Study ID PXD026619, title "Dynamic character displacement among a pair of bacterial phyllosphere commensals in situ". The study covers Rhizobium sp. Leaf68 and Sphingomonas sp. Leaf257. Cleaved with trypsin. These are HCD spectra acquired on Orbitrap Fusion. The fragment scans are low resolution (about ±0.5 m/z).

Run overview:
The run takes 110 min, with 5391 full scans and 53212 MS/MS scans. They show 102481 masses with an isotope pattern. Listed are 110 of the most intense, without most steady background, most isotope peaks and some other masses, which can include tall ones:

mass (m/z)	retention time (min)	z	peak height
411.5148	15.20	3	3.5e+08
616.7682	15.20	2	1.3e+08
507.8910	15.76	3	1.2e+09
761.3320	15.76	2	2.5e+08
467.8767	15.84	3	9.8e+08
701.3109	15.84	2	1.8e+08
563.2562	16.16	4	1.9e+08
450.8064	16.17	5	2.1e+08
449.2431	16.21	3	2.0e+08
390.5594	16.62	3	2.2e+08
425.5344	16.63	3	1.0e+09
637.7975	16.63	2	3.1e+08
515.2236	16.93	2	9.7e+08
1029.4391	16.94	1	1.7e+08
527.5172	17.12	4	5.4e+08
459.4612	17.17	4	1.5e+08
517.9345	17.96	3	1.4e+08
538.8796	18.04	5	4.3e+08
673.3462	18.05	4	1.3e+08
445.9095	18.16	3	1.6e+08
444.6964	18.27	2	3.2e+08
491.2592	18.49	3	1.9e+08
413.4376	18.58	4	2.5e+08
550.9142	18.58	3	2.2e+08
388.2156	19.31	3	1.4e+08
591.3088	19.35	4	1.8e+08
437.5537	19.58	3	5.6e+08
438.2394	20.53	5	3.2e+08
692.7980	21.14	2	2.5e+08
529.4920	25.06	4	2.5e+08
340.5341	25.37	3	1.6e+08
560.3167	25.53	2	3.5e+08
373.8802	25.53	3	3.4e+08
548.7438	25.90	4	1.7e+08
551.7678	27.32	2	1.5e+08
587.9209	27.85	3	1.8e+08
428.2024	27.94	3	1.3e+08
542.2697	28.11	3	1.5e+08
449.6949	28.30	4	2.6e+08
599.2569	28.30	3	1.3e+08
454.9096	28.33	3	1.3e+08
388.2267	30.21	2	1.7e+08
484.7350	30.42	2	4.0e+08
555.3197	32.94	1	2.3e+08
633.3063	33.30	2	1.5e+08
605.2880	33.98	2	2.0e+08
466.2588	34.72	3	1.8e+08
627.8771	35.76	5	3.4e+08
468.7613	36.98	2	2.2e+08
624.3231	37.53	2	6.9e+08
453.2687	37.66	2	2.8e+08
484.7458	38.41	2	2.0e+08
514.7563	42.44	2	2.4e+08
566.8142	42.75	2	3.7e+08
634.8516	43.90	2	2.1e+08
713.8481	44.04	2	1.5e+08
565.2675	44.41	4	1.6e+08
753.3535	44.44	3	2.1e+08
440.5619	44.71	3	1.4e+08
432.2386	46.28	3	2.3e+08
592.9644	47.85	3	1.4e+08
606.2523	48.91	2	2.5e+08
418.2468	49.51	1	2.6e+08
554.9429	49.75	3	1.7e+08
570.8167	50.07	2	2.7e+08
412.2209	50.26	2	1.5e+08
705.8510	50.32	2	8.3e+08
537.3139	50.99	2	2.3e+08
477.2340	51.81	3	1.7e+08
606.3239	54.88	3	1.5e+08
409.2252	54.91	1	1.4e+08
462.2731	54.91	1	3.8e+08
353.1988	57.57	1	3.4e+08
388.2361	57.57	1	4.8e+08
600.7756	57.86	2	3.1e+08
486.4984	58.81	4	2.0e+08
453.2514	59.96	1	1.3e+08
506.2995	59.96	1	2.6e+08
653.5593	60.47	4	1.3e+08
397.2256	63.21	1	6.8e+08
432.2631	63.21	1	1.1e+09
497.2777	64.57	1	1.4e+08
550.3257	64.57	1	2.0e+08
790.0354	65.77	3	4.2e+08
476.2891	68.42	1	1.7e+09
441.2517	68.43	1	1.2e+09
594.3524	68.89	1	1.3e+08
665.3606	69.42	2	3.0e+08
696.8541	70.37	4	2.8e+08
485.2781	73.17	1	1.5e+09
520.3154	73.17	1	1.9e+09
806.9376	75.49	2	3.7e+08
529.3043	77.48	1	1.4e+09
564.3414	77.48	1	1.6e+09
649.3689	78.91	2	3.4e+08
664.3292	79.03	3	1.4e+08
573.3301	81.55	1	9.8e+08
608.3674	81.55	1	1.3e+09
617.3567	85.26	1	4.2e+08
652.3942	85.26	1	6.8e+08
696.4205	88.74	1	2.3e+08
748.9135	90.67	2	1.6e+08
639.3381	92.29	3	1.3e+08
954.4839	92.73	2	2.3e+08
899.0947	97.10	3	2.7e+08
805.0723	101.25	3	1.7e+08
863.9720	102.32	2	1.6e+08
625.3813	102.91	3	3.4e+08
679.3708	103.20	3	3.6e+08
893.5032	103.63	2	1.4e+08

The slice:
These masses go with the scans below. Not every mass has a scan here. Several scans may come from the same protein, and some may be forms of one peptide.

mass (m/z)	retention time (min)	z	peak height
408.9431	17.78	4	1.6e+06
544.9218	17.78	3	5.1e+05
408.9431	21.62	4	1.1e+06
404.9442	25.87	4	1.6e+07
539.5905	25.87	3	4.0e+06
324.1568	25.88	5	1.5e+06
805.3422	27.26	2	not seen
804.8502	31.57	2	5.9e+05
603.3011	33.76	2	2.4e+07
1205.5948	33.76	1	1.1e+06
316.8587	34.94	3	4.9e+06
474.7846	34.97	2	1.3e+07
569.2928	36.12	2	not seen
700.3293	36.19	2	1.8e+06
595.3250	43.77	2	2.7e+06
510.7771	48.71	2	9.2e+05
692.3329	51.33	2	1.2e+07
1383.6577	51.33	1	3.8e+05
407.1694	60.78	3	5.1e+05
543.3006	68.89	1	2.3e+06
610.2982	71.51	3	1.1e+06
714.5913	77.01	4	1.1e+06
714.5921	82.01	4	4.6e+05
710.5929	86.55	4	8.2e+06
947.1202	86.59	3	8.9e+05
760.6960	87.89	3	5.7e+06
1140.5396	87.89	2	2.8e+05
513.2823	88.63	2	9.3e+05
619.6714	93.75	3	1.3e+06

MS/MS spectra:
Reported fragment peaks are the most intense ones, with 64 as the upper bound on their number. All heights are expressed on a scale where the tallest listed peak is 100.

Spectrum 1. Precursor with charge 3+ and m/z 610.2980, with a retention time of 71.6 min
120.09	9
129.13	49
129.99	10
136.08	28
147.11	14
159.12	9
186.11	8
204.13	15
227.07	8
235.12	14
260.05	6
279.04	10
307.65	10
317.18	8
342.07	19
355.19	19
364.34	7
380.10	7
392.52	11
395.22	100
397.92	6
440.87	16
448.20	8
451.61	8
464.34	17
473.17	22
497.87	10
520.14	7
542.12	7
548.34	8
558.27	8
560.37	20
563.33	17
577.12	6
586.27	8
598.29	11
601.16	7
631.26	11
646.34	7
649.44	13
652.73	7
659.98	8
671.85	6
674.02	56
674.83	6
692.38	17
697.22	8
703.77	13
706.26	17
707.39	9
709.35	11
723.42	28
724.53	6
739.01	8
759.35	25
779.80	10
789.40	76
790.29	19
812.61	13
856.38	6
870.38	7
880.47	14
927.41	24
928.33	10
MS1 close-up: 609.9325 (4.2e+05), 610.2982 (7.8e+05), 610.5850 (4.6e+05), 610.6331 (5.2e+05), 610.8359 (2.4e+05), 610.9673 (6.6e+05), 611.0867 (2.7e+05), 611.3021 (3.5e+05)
Candidate sequences:
#1 APHELTYDLPEDMIGK (confident, 99%)
Assigned peaks:
395.22 → y7²⁺
789.40 → y7
129.13 → y1-H2O
136.08 → imm. Y
927.41 → b8
560.37 → b10-H2O²⁺
790.29 → y7 iso1
692.38 → y6
563.33 → y5
464.34 → b8²⁺
204.13 → y2
147.11 → y1
649.44 → b6
631.26 → b6-H2O
928.33 → b8 iso1
159.12 → y3²⁺
186.11 → y2-H2O
317.18 → y3
448.20 → y4
548.34 → b5

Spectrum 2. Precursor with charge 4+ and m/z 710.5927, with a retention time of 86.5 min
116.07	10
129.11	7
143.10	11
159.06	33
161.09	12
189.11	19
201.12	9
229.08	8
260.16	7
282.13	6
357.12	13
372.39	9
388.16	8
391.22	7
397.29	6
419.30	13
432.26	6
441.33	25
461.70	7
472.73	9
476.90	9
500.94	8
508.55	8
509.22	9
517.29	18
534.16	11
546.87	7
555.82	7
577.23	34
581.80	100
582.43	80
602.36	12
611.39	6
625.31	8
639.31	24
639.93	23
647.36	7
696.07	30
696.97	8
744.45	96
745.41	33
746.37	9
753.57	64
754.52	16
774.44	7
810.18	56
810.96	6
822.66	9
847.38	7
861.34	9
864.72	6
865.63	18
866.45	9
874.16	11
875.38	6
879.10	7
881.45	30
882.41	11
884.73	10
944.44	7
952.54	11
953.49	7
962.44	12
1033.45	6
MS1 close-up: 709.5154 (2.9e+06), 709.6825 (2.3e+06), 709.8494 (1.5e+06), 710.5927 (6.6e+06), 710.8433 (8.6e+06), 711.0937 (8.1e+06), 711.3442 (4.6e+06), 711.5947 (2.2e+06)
Candidate sequences:
#1 STWGKEGDTMQLDIDPLAHPAWTGGR (confident, 99%)
Assigned peaks:
581.80 → y11²⁺
744.45 → y7
753.57 → y14²⁺
810.18 → y15²⁺
159.06 → imm. W
745.41 → y7 iso1
696.07 → y13²⁺
881.45 → y8
441.33 → y8²⁺
639.31 → y12²⁺
189.11 → b2
357.12 → b3-H2O
161.09 → a2
962.44 → b9
882.41 → y8 iso1
952.54 → y9
874.16 → y16²⁺
884.73 → y24³⁺
822.66 → y23³⁺
476.90 → y9²⁺
861.34 → b8
647.36 → y6
953.49 → y9 iso1
611.39 → b11²⁺
432.26 → b4

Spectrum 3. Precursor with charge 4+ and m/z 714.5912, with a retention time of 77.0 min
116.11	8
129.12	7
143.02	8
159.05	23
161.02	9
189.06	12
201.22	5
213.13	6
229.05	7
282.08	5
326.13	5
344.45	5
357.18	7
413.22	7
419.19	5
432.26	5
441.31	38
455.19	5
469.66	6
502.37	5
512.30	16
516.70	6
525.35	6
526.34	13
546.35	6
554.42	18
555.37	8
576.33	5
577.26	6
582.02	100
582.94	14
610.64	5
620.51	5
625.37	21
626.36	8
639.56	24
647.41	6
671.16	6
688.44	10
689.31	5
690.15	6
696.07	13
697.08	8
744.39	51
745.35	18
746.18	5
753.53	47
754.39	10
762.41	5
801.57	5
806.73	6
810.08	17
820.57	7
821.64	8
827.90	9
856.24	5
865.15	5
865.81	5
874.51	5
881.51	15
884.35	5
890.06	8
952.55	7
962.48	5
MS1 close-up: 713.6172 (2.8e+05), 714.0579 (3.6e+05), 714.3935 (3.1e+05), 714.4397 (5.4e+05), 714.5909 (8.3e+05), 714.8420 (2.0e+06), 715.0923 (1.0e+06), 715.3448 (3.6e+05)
Against scan 2, this peptide measures about 15.99 Da heavier. The peaks in common include that scan's y7, y8, y8²⁺, y11²⁺, y12²⁺, y13²⁺, y14²⁺ and y15²⁺. Moved by the same mass, divided by the ion's charge: scan 2's y23³⁺ to 827.90, y24³⁺ to 890.06.
Candidate sequences:
#1 STWGKEGDTM[+15.9949]QLDIDPLAHPAWTGGR (confident, 99%)
Assigned peaks:
582.02 → y11²⁺
744.39 → y7
753.53 → y14²⁺
441.31 → y8²⁺
639.56 → y12²⁺
159.05 → imm. W
745.35 → y7 iso1
810.08 → y15²⁺
881.51 → y8
696.07 → y13²⁺
189.06 → b2
827.90 → y23³⁺
161.02 → a2
890.06 → y24³⁺
357.18 → b3-H2O
647.41 → y6
576.33 → y5
432.26 → b4
962.48 → b9

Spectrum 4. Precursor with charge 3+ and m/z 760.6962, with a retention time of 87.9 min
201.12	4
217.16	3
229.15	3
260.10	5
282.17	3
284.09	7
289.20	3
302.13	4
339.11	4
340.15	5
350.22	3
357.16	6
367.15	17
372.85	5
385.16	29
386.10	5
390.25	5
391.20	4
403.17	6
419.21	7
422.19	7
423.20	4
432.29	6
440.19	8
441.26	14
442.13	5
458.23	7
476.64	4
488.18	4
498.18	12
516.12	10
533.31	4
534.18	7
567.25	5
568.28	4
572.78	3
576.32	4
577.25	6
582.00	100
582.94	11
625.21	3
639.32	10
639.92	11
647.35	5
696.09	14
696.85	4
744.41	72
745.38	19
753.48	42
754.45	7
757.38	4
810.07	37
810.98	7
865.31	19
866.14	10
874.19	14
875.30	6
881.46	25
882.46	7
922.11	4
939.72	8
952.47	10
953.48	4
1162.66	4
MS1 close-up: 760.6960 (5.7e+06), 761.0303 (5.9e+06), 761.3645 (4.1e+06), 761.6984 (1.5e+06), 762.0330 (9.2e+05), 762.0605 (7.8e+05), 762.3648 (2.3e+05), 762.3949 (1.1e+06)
Against scan 2, this peptide measures about 559.27 Da lighter. Recurring here: that scan's y8²⁺, y9, y11²⁺, y12²⁺, y13²⁺, y14²⁺, y15²⁺ and y16²⁺. Moved by the same mass: scan 2's b8 to 302.13 (b3 here), b9 to 403.17 (b4 here).
Candidate sequences:
#1 EGDTMQLDIDPLAHPAWTGGR (confident, 99%)
Assigned peaks:
582.00 → y11²⁺
744.41 → y7
753.48 → y14²⁺
810.07 → y15²⁺
385.16 → b4-H2O
881.46 → y8
745.38 → y7 iso1
865.31 → y16-H2O²⁺ or y16-NH3²⁺
874.19 → y16²⁺
696.09 → y13²⁺
441.26 → y8²⁺
952.47 → y9
639.32 → y12²⁺
516.12 → b5-H2O
939.72 → y17²⁺
882.46 → y8 iso1
534.18 → b5
284.09 → b3-H2O
403.17 → b4
390.25 → y4
647.35 → y6
386.10 → b4-H2O iso1
302.13 → b3
1162.66 → y11
576.32 → y5
533.31 → y10²⁺
953.48 → y9 iso1
757.38 → b7-H2O
289.20 → y3

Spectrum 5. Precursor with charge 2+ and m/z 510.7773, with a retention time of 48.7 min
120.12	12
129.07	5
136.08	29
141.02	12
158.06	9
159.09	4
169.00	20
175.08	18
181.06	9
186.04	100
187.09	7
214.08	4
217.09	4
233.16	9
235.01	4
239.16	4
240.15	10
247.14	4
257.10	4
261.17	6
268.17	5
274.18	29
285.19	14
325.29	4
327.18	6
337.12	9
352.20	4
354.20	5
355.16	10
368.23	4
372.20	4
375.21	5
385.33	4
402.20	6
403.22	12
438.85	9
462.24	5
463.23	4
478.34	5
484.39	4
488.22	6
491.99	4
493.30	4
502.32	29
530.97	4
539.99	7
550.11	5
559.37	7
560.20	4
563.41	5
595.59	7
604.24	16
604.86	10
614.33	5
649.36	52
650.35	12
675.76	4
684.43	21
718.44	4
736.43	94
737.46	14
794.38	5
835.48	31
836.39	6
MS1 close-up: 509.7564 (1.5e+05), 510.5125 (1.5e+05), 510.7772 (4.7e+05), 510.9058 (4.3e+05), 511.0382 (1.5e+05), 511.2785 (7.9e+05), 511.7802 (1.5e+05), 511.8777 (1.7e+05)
Candidate sequences:
#1 ANVSFVEVR (confident, 99%)
Assigned peaks:
186.04 → b2
736.43 → y6
649.36 → y5
835.48 → y7
502.32 → y4
274.18 → y2
169.00 → b2-NH3
175.08 → y1
285.19 → b3
737.46 → y6 iso1
403.22 → y3
120.12 → imm. F
650.35 → y5 iso1
355.16 → b4-NH3
158.06 → a2 or y1-NH3
836.39 → y7 iso1
268.17 → b3-NH3
354.20 → b4-H2O
372.20 → b4
718.44 → y6-H2O

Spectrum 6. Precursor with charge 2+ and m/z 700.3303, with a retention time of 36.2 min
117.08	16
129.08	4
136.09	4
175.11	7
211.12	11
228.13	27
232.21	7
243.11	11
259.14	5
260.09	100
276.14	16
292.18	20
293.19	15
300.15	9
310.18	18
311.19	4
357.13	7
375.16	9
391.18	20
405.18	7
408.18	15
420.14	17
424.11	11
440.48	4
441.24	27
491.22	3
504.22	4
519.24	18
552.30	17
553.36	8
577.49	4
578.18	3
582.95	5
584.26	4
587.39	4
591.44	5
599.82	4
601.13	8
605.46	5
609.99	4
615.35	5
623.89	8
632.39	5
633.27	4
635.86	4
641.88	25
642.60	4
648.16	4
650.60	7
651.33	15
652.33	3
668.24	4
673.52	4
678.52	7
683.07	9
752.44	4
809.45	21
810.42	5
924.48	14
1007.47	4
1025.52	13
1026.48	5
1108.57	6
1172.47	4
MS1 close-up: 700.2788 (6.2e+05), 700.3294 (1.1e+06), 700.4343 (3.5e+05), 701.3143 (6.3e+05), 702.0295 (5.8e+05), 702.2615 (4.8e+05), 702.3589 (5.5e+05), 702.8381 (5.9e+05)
Candidate sequences:
#1 VQM[+15.9949]TDGTVFETR (confident, 99%)
Assigned peaks:
228.13 → b2
641.88 → y11-H2O²⁺
809.45 → y7
552.30 → y4
276.14 → y2
651.33 → y5
924.48 → y8
1025.52 → y9
211.12 → b2-NH3
375.16 → b3
553.36 → y4 iso1
175.11 → y1
357.13 → b3-H2O
405.18 → y3
810.42 → y7 iso1
259.14 → y2-NH3
1026.48 → y9 iso1
1172.47 → y10
1007.47 → y9-H2O
648.16 → b6
752.44 → y6
652.33 → y5 iso1

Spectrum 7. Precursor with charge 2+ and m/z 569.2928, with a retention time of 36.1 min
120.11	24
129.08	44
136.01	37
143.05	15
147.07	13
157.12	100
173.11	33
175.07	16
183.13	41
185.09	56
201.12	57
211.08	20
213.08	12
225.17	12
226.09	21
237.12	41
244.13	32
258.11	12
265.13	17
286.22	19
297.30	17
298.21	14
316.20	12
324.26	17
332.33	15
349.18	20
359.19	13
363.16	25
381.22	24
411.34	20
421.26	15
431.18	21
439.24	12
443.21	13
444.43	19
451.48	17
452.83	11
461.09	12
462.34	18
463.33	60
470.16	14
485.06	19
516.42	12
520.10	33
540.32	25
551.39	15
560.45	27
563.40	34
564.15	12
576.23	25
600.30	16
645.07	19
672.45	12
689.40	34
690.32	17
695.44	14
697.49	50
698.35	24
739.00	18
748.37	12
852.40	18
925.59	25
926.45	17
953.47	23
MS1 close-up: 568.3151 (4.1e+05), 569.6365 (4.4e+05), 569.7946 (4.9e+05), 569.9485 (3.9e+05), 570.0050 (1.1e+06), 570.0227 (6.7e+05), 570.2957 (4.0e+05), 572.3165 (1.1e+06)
Candidate sequences: unidentified

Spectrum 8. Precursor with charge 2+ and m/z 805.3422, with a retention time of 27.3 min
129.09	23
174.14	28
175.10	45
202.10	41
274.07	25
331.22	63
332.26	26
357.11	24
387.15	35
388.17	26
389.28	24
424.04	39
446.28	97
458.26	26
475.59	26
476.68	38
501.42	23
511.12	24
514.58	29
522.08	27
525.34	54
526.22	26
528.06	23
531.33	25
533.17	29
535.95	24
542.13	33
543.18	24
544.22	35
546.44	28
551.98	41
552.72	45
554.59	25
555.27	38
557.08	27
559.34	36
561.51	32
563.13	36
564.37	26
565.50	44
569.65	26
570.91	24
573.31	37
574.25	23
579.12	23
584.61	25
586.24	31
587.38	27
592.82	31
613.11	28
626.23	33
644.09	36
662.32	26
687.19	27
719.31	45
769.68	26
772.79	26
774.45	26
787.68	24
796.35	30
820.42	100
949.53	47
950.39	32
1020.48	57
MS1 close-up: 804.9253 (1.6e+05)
Candidate sequences:
#1 NSDGSEAETC[+57.0215]LN[+0.9840]GVR (fairly confident, 95%)
Assigned peaks:
820.42 → y7
446.28 → y4
331.22 → y3
1020.48 → y9
949.53 → y8
719.31 → y6
175.10 → y1
202.10 → b2
559.34 → y5
950.39 → y8 iso1
796.35 → prec-H2O²⁺
174.14 → a2
274.07 → y2
357.11 → b4-NH3

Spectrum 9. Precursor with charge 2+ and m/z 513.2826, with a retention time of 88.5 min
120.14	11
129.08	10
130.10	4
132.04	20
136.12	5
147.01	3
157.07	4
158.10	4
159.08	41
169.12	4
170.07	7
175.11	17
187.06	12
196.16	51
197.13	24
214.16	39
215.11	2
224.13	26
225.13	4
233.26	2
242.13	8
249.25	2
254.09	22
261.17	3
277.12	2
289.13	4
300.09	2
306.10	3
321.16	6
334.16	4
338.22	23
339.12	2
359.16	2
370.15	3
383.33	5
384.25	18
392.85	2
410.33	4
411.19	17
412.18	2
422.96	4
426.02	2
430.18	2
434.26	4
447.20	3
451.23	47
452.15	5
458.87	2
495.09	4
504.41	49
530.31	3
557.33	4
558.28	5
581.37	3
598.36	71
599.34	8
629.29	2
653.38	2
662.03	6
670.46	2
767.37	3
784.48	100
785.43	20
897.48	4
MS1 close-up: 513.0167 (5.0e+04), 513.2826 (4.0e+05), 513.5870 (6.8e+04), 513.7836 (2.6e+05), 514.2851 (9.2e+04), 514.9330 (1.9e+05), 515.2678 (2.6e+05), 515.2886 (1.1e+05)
Candidate sequences:
#1 QIWFLYR (confident, 99%)
Assigned peaks:
784.48 → y5
598.36 → y4
504.41 → prec-H2O²⁺
451.23 → y3
159.08 → imm. W
214.16 → a2
224.13 → b2-H2O
338.22 → y2
785.43 → y5 iso1
411.19 → b3-NH3
175.11 → y1
120.14 → imm. F
599.34 → y4 iso1
242.13 → b2
321.16 → y2-NH3
452.15 → y3 iso1
558.28 → b4-NH3
136.12 → imm. Y
410.33 → b3-H2O
434.26 → y3-NH3
897.48 → y6
157.07 → y1-H2O
557.33 → b4-H2O
767.37 → y5-NH3
581.37 → y4-NH3
412.18 → b3-NH3 iso1
670.46 → b5-H2O

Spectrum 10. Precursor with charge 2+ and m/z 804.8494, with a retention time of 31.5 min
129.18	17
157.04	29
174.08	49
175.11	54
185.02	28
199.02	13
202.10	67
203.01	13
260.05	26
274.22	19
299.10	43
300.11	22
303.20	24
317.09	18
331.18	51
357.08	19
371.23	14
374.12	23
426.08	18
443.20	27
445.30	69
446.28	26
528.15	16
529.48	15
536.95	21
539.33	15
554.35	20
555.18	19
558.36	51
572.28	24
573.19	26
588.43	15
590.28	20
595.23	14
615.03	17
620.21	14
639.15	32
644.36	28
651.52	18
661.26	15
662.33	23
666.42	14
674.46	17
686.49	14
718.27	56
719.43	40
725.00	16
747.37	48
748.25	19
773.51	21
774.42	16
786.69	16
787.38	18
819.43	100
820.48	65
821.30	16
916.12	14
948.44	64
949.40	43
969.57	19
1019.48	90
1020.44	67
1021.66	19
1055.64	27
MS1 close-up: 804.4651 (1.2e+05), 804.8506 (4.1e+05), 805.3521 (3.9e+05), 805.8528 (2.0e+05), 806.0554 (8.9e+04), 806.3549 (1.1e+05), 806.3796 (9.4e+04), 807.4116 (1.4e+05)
Compared with scan 8, this peptide measures about 0.99 Da lighter. The peaks in common include that scan's b2, y1, y2 and y3.
Candidate sequences:
#1 NSDGSEAETC[+57.0215]LNGVR (confident, 99%)
Assigned peaks:
819.43 → y7
1019.48 → y9
445.30 → y4
202.10 → b2
1020.44 → y9 iso1
820.48 → y7 iso1
948.44 → y8
718.27 → y6
175.11 → y1
558.36 → y5
331.18 → y3
174.08 → a2
299.10 → b3-H2O
949.40 → y8 iso1
185.02 → b2-NH3
443.20 → b5-H2O
573.19 → b6-NH3
446.28 → y4 iso1
572.28 → b6-H2O
374.12 → b4
590.28 → b6
274.22 → y2
357.08 → b4-NH3
317.09 → b3
661.26 → b7

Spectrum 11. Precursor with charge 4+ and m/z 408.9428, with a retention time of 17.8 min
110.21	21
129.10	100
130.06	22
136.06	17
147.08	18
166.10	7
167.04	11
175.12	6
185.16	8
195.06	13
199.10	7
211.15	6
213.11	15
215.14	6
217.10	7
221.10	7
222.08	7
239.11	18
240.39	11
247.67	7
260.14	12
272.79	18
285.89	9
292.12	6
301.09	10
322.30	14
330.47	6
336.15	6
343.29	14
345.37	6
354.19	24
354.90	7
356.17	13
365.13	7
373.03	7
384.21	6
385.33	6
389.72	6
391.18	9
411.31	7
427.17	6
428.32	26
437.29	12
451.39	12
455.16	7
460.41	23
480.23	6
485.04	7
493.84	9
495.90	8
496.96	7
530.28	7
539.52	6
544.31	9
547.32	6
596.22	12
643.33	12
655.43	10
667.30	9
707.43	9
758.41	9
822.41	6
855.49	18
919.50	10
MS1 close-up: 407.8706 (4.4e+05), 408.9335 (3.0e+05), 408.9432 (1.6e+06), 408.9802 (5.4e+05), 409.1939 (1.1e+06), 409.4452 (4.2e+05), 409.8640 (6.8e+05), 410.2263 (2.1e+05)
Candidate sequences:
#1 MKTDTHPDYHM[+15.9949]IK (confident, 98%)
Assigned peaks:
129.10 → y1-H2O
354.19 → y5²⁺
460.41 → y7²⁺
110.21 → imm. H
147.08 → y1
272.79 → y4²⁺
239.11 → b6³⁺ or b4²⁺
136.06 → imm. Y
451.39 → y7-H2O²⁺
260.14 → y2 or b2
919.50 → y7
544.31 → y4
707.43 → y5
822.41 → y6

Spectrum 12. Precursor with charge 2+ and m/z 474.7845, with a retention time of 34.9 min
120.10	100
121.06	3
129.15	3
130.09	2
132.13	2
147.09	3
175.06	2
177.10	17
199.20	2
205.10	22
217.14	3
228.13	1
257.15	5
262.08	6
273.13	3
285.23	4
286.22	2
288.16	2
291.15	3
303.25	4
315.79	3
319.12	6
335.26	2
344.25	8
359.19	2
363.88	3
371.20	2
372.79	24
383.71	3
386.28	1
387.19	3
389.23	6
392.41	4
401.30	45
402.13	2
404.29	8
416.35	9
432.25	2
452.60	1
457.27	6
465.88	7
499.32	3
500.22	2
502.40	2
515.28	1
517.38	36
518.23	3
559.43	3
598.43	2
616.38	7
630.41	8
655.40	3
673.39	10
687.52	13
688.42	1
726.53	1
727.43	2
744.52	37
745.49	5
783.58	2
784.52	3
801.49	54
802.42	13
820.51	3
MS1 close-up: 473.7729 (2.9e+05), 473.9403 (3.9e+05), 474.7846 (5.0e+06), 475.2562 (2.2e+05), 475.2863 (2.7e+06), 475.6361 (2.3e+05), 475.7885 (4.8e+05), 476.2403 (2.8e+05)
Candidate sequences:
#1 FGGGLTLRK (confident, 99%)
Assigned peaks:
801.49 → y8
401.30 → y8²⁺
744.52 → y7
517.38 → y4
372.79 → y7²⁺
205.10 → b2
177.10 → a2
687.52 → y6
416.35 → y3
630.41 → y5
344.25 → y6²⁺
262.08 → b3
319.12 → b4
745.49 → y7 iso1
303.25 → y2
285.23 → y2-H2O
147.09 → y1
518.23 → y4 iso1
499.32 → y4-H2O
129.15 → y1-H2O
291.15 → a4
727.43 → y7-NH3
432.25 → b5
515.28 → b6-H2O
688.42 → y6 iso1

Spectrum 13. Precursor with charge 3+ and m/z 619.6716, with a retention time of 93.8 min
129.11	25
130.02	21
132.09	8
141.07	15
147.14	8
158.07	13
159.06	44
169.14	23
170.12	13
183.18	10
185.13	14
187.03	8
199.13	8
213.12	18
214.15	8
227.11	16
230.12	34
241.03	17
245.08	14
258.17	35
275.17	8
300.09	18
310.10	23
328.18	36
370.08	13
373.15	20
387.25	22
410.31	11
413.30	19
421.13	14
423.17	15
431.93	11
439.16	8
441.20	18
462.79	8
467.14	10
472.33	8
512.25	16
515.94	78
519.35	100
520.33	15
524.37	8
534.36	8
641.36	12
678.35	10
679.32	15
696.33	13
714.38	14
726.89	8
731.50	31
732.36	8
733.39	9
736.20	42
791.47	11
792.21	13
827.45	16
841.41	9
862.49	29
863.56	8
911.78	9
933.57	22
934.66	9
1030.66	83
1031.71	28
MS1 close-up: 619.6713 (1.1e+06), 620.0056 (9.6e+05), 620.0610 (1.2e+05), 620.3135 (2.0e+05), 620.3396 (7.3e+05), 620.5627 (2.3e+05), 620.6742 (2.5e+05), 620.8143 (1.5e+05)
Candidate sequences:
#1 WAEPETLPAMIVPFKK (confident, 99%)
Assigned peaks:
519.35 → y4
1030.66 → y9
515.94 → y9²⁺
159.06 → imm. W
736.20 → y13²⁺
258.17 → b2
230.12 → a2
731.50 → y6
862.49 → y7
1031.71 → y9 iso1
129.11 → y1-H2O
933.57 → y8
387.25 → b3
827.45 → b7
520.33 → y4 iso1
714.38 → b6
792.21 → b14²⁺ or y14-NH3²⁺
696.33 → b6-H2O
431.93 → y7²⁺
934.66 → y8 iso1
147.14 → y1
275.17 → y2
462.79 → b8²⁺
863.56 → y7 iso1
732.36 → y6 iso1
726.89 → y13-H2O²⁺

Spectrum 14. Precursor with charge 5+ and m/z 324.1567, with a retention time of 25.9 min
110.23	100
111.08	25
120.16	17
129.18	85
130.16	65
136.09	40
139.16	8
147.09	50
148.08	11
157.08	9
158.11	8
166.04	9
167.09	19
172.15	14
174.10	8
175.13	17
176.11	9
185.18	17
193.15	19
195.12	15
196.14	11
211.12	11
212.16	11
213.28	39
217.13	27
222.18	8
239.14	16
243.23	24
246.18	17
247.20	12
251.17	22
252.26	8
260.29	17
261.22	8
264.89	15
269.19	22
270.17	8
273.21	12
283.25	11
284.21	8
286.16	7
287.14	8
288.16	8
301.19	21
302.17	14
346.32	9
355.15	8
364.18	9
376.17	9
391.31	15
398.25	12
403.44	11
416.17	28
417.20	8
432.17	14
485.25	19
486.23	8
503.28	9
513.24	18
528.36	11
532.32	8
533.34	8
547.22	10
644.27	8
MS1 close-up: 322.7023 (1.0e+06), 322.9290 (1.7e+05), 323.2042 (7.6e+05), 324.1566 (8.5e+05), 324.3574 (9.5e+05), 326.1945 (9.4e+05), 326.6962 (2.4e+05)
Candidate sequences:
#1 MKTDTHPDYHMIK (fairly confident, 95%)
Assigned peaks:
110.23 → imm. H
129.18 → y1-H2O
147.09 → y1
136.09 → imm. Y
243.23 → y2-NH3 or b2-NH3
260.29 → y2 or b2
391.31 → y3
528.36 → y4

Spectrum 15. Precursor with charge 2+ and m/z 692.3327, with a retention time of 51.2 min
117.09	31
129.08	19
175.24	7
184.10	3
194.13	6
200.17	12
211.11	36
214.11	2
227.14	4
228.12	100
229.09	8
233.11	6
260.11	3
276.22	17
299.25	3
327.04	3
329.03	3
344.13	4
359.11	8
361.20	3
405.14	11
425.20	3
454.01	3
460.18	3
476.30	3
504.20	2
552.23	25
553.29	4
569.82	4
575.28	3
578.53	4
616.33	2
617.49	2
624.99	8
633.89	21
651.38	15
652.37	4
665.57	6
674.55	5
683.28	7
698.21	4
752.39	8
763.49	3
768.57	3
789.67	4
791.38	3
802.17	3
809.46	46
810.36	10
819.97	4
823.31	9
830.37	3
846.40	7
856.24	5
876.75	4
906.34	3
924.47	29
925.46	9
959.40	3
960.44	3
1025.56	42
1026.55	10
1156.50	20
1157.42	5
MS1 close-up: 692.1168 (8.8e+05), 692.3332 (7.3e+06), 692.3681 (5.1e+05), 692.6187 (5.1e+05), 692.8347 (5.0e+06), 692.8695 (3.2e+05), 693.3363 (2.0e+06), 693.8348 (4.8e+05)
Compared with scan 6, this peptide measures about 16.00 Da lighter. Recurring here: scan 6's y2, y3, y4, y5, y6, y7, y8 and y9. Shifted by that mass: scan 6's b3 to 359.11, y10 to 1156.50.
Candidate sequences:
#1 VQMTDGTVFETR (confident, 99%)
Assigned peaks:
228.12 → b2
809.46 → y7
1025.56 → y9
211.11 → b2-NH3
924.47 → y8
552.23 → y4
633.89 → y11-H2O²⁺
1156.50 → y10
276.22 → y2
651.38 → y5
200.17 → a2
405.14 → y3
1026.55 → y9 iso1
810.36 → y7 iso1
925.46 → y8 iso1
752.39 → y6
359.11 → b3
175.24 → y1
1157.42 → y10 iso1
553.29 → y4 iso1
652.37 → y5 iso1
791.38 → y7-H2O
460.18 → b4
575.28 → b5

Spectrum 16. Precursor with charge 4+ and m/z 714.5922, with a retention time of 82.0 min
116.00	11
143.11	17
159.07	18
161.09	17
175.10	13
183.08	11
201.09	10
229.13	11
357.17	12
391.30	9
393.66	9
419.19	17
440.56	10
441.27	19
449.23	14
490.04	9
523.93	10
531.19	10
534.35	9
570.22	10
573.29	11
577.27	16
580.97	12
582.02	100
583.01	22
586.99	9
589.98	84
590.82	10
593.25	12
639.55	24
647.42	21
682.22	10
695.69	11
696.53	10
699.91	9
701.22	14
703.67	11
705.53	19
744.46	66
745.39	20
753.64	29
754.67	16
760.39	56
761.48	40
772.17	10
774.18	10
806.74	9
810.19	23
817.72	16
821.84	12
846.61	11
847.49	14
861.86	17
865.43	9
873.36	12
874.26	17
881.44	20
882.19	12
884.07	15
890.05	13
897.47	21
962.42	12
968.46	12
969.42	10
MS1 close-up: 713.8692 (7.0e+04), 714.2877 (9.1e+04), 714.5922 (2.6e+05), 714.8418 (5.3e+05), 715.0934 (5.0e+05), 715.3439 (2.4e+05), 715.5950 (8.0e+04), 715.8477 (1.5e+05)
Same precursor as scan 3, but 5 min later. Recurring here: scan 3's b9, y6, y7, y8, y11²⁺, y12²⁺, y14²⁺ and y15²⁺.
Candidate sequences:
#1 STWGKEGDTM[+15.9949]QLDIDPLAHPAWTGGR (fairly confident, 95%)
Assigned peaks:
582.02 → y11²⁺
744.46 → y7
753.64 → y14²⁺
639.55 → y12²⁺
810.19 → y15²⁺
647.42 → y6
745.39 → y7 iso1
881.44 → y8
159.07 → imm. W
874.26 → y16²⁺
161.09 → a2
847.49 → b15²⁺
175.10 → y1
962.42 → b9
357.17 → b3-H2O

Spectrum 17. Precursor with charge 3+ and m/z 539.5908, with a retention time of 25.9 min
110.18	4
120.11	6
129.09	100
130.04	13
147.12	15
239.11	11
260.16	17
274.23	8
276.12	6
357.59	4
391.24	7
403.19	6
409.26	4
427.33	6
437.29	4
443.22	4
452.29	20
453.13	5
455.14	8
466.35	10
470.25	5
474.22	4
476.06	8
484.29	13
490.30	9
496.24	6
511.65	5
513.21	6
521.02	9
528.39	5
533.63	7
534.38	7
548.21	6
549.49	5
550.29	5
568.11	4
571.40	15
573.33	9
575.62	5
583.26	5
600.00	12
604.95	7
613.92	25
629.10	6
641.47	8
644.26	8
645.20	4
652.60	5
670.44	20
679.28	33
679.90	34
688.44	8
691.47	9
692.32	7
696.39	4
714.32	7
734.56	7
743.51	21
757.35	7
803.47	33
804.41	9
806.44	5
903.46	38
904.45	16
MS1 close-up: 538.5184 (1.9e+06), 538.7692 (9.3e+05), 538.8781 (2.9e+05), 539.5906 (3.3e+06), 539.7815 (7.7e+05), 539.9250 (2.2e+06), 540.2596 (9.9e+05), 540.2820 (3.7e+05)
Same neutral mass as scan 14, in a different charge state and at about the same time. The peaks in common include scan 14's y1, y3 and y4.
Candidate sequences:
#1 MKTDTHPDYHMIK (confident, 99%)
Assigned peaks:
129.09 → y1-H2O
903.46 → y7
679.28 → y11²⁺ or b11²⁺
613.92 → b10²⁺
743.51 → y12²⁺
670.44 → b11-H2O²⁺ or y11-H2O²⁺
452.29 → y7²⁺
260.16 → b2 or y2
904.45 → y7 iso1
571.40 → y9²⁺
147.12 → y1
239.11 → b6³⁺ or b4²⁺
521.02 → y8²⁺
691.47 → y5
714.32 → b6
391.24 → y3
806.44 → y6
528.39 → y4
110.18 → imm. H

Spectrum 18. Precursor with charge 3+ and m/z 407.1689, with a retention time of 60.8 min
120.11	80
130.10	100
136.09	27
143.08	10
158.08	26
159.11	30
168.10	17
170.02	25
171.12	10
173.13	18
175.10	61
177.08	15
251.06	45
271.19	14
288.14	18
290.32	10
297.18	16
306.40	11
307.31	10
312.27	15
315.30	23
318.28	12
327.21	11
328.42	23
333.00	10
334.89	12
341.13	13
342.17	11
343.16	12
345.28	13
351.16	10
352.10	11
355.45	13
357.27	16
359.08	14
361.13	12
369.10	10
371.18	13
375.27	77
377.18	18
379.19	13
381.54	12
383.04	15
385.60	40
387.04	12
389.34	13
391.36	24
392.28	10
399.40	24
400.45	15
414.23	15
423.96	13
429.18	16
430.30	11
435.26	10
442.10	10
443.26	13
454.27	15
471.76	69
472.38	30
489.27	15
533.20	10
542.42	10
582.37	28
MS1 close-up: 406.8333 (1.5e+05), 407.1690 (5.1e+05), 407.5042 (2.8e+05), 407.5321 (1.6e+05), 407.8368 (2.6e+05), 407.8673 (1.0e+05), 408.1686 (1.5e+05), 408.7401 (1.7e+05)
Candidate sequences: no reliable match

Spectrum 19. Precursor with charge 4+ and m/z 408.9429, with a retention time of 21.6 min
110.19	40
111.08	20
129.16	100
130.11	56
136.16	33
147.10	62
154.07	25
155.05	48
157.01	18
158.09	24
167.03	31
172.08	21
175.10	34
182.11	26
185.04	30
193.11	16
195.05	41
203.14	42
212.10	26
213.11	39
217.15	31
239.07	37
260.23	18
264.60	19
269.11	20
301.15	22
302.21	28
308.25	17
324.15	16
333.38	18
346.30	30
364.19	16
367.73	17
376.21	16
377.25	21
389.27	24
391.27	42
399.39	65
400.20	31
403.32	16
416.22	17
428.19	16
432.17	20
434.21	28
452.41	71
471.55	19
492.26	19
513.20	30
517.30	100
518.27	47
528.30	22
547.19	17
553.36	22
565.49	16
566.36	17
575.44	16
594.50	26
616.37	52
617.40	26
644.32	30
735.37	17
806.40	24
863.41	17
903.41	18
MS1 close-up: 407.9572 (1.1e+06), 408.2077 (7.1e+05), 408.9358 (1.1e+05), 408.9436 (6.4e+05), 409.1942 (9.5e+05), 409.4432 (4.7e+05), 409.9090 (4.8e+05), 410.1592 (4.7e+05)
Against scan 17, this peptide measures about 15.99 Da heavier. The peaks in common include scan 17's y1, y3, y4, y6, y7 and y7²⁺.
Candidate sequences:
#1 M[+15.9949]KTDTHPDYHMIK (confident, 99%)
Assigned peaks:
129.16 → y1-H2O
452.41 → y7²⁺
147.10 → y1
391.27 → y3
110.19 → imm. H
136.16 → imm. Y
346.30 → y5²⁺
806.40 → y6
528.30 → y4
553.36 → b9²⁺
377.25 → b3
492.26 → b4
260.23 → y2
903.41 → y7

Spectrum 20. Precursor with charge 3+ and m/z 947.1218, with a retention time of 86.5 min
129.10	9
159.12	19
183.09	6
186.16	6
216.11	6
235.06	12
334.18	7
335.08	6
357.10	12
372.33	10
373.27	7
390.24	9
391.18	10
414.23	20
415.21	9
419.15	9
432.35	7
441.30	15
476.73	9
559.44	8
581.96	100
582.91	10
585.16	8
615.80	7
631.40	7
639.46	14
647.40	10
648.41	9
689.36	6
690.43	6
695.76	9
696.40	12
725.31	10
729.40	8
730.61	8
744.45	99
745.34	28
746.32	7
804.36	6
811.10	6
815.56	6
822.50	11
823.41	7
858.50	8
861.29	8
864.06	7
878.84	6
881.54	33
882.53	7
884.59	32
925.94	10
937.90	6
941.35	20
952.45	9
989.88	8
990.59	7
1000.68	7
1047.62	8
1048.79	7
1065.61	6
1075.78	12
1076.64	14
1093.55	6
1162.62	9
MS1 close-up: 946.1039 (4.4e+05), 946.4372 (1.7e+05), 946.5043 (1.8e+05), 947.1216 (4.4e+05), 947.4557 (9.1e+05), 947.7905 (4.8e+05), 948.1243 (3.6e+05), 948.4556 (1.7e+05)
The same neutral mass as scan 2, in a different charge state and at about the same time. The peaks in common include scan 2's y8²⁺, y9, y9²⁺, y11²⁺, y12²⁺, y13²⁺, y23³⁺ and y24³⁺.
Candidate sequences:
#1 STWGKEGDTMQLDIDPLAHPAWTGGR (confident, 99%)
Assigned peaks:
581.96 → y11²⁺
744.45 → y7
881.54 → y8
884.59 → y24³⁺
745.34 → y7 iso1
941.35 → prec-H2O³⁺
414.23 → b4-H2O
159.12 → imm. W
441.30 → y8²⁺
639.46 → y12²⁺
357.10 → b3-H2O
822.50 → y23³⁺
372.33 → y4-H2O
725.31 → b13²⁺
647.40 → y6
1162.62 → y11
695.76 → y13²⁺
952.45 → y9
390.24 → y4
476.73 → y9²⁺
1047.62 → y19²⁺ or y10-H2O
989.88 → y18²⁺
861.29 → b8
729.40 → b7-NH3
882.53 → y8 iso1
432.35 → b4
1093.55 → b10
689.36 → b6
1065.61 → y10

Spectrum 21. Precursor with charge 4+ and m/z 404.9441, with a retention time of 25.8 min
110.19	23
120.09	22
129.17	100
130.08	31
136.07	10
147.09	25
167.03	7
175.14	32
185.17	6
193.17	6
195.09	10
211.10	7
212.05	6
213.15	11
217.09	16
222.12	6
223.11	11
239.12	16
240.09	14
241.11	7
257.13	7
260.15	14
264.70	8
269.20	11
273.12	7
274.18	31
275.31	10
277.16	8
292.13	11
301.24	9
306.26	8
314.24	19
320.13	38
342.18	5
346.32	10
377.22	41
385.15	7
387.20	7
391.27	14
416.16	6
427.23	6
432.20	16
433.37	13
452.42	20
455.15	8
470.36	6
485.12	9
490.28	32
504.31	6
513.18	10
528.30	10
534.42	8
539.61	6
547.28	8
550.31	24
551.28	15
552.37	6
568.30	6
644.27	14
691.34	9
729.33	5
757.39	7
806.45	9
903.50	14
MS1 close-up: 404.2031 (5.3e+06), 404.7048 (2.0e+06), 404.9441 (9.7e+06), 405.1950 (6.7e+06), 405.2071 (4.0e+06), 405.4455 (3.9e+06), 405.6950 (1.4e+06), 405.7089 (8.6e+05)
Same neutral mass as scan 14, in a different charge state and at about the same time. Recurring here: that scan's y1, y3 and y4.
Candidate sequences:
#1 MKTDTHPDYHMIK (confident, 99%)
Assigned peaks:
129.17 → y1-H2O
147.09 → y1
110.19 → imm. H
452.42 → y7²⁺
391.27 → y3
260.15 → b2 or y2
903.50 → y7
136.07 → imm. Y
346.32 → y5²⁺
528.30 → y4
691.34 → y5
806.45 → y6
264.70 → y4²⁺

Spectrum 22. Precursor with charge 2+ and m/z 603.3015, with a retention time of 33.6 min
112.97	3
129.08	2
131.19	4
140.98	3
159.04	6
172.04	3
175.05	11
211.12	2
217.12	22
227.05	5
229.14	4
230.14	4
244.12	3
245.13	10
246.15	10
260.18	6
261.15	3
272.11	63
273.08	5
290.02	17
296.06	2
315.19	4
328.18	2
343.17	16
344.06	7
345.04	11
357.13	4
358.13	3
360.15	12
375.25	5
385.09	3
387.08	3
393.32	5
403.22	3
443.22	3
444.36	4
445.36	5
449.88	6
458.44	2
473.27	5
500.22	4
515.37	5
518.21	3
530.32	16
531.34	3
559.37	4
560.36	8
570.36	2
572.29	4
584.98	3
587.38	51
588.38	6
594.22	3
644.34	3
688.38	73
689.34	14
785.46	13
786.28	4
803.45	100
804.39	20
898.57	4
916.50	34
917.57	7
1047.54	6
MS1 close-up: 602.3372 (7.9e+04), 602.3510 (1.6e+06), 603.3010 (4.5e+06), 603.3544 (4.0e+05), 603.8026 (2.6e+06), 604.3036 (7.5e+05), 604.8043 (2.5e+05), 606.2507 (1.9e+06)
Candidate sequences:
#1 GTMLDTGGQVAR (confident, 99%)
Assigned peaks:
803.45 → y8
688.38 → y7
272.11 → b3-H2O
587.38 → y6
916.50 → y9
804.39 → y8 iso1
290.02 → b3
530.32 → y5
689.34 → y7 iso1
785.46 → y8-H2O
345.04 → y3 or y7²⁺
175.05 → y1
246.15 → y2
917.57 → y9 iso1
159.04 → b2
1047.54 → y10
588.38 → y6 iso1
375.25 → a4
473.27 → y4
131.19 → a2
229.14 → y2-NH3
898.57 → y9-H2O
500.22 → b5-H2O
403.22 → b4
140.98 → b2-H2O
531.34 → y5 iso1
518.21 → b5
328.18 → y3-NH3
570.36 → y6-NH3

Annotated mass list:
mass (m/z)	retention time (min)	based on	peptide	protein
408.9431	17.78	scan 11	MKTDTHPDYHM[+15.9949]IK	rpmE
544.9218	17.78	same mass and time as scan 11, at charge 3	MKTDTHPDYHM[+15.9949]IK	rpmE
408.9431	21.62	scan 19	M[+15.9949]KTDTHPDYHMIK	rpmE
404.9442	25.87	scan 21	MKTDTHPDYHMIK	rpmE
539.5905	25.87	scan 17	MKTDTHPDYHMIK	rpmE
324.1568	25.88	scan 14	MKTDTHPDYHMIK	rpmE
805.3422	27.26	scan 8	NSDGSEAETC[+57.0215]LN[+0.9840]GVR	dapF
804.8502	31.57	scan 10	NSDGSEAETC[+57.0215]LNGVR	dapF
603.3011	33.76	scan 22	GTMLDTGGQVAR	rpmE
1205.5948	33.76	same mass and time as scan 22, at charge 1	GTMLDTGGQVAR	rpmE
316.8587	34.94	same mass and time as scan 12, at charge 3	FGGGLTLRK	rpmE
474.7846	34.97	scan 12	FGGGLTLRK	rpmE
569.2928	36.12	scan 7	no label	-
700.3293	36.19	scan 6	VQM[+15.9949]TDGTVFETR	rpmE
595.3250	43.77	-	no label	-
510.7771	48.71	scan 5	ANVSFVEVR	dapF
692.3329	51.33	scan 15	VQMTDGTVFETR	rpmE
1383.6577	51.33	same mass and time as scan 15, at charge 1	VQMTDGTVFETR	rpmE
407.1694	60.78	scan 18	no label	-
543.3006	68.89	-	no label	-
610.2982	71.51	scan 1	APHELTYDLPEDMIGK	rppH
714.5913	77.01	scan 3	STWGKEGDTM[+15.9949]QLDIDPLAHPAWTGGR	rpmE
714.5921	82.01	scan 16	STWGKEGDTM[+15.9949]QLDIDPLAHPAWTGGR	rpmE
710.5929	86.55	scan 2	STWGKEGDTMQLDIDPLAHPAWTGGR	rpmE
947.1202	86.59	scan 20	STWGKEGDTMQLDIDPLAHPAWTGGR	rpmE
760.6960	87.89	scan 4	EGDTMQLDIDPLAHPAWTGGR	rpmE
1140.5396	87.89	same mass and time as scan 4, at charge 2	EGDTMQLDIDPLAHPAWTGGR	rpmE
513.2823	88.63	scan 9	QIWFLYR	rppH
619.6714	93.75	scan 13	WAEPETLPAMIVPFKK	rppH

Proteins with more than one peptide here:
- Scans 1, 9 and 13: 3 peptides of RNA pyrophosphohydrolase (rppH, A0ABU5LLB0, Sphingomonas sanguinis). These scans cover residues 72-87, 98-104 and 126-141 of its 171 residues.
- Scans 2, 3, 4, 6, 11, 12, 14, 15, 16, 17, 19, 20, 21 and 22: 6 peptides of Large ribosomal subunit protein bL31 (rpmE, A0ABU5LVI6, Sphingomonas sanguinis). These scans cover residues 1-63 and 68-76 of its 76 residues.
- Scans 5, 8 and 10: 2 peptides of Diaminopimelate epimerase (dapF, A0A7Y7UST4, Sphingomonas sanguinis). These scans cover residues 67-81 and 197-205 of its 311 residues.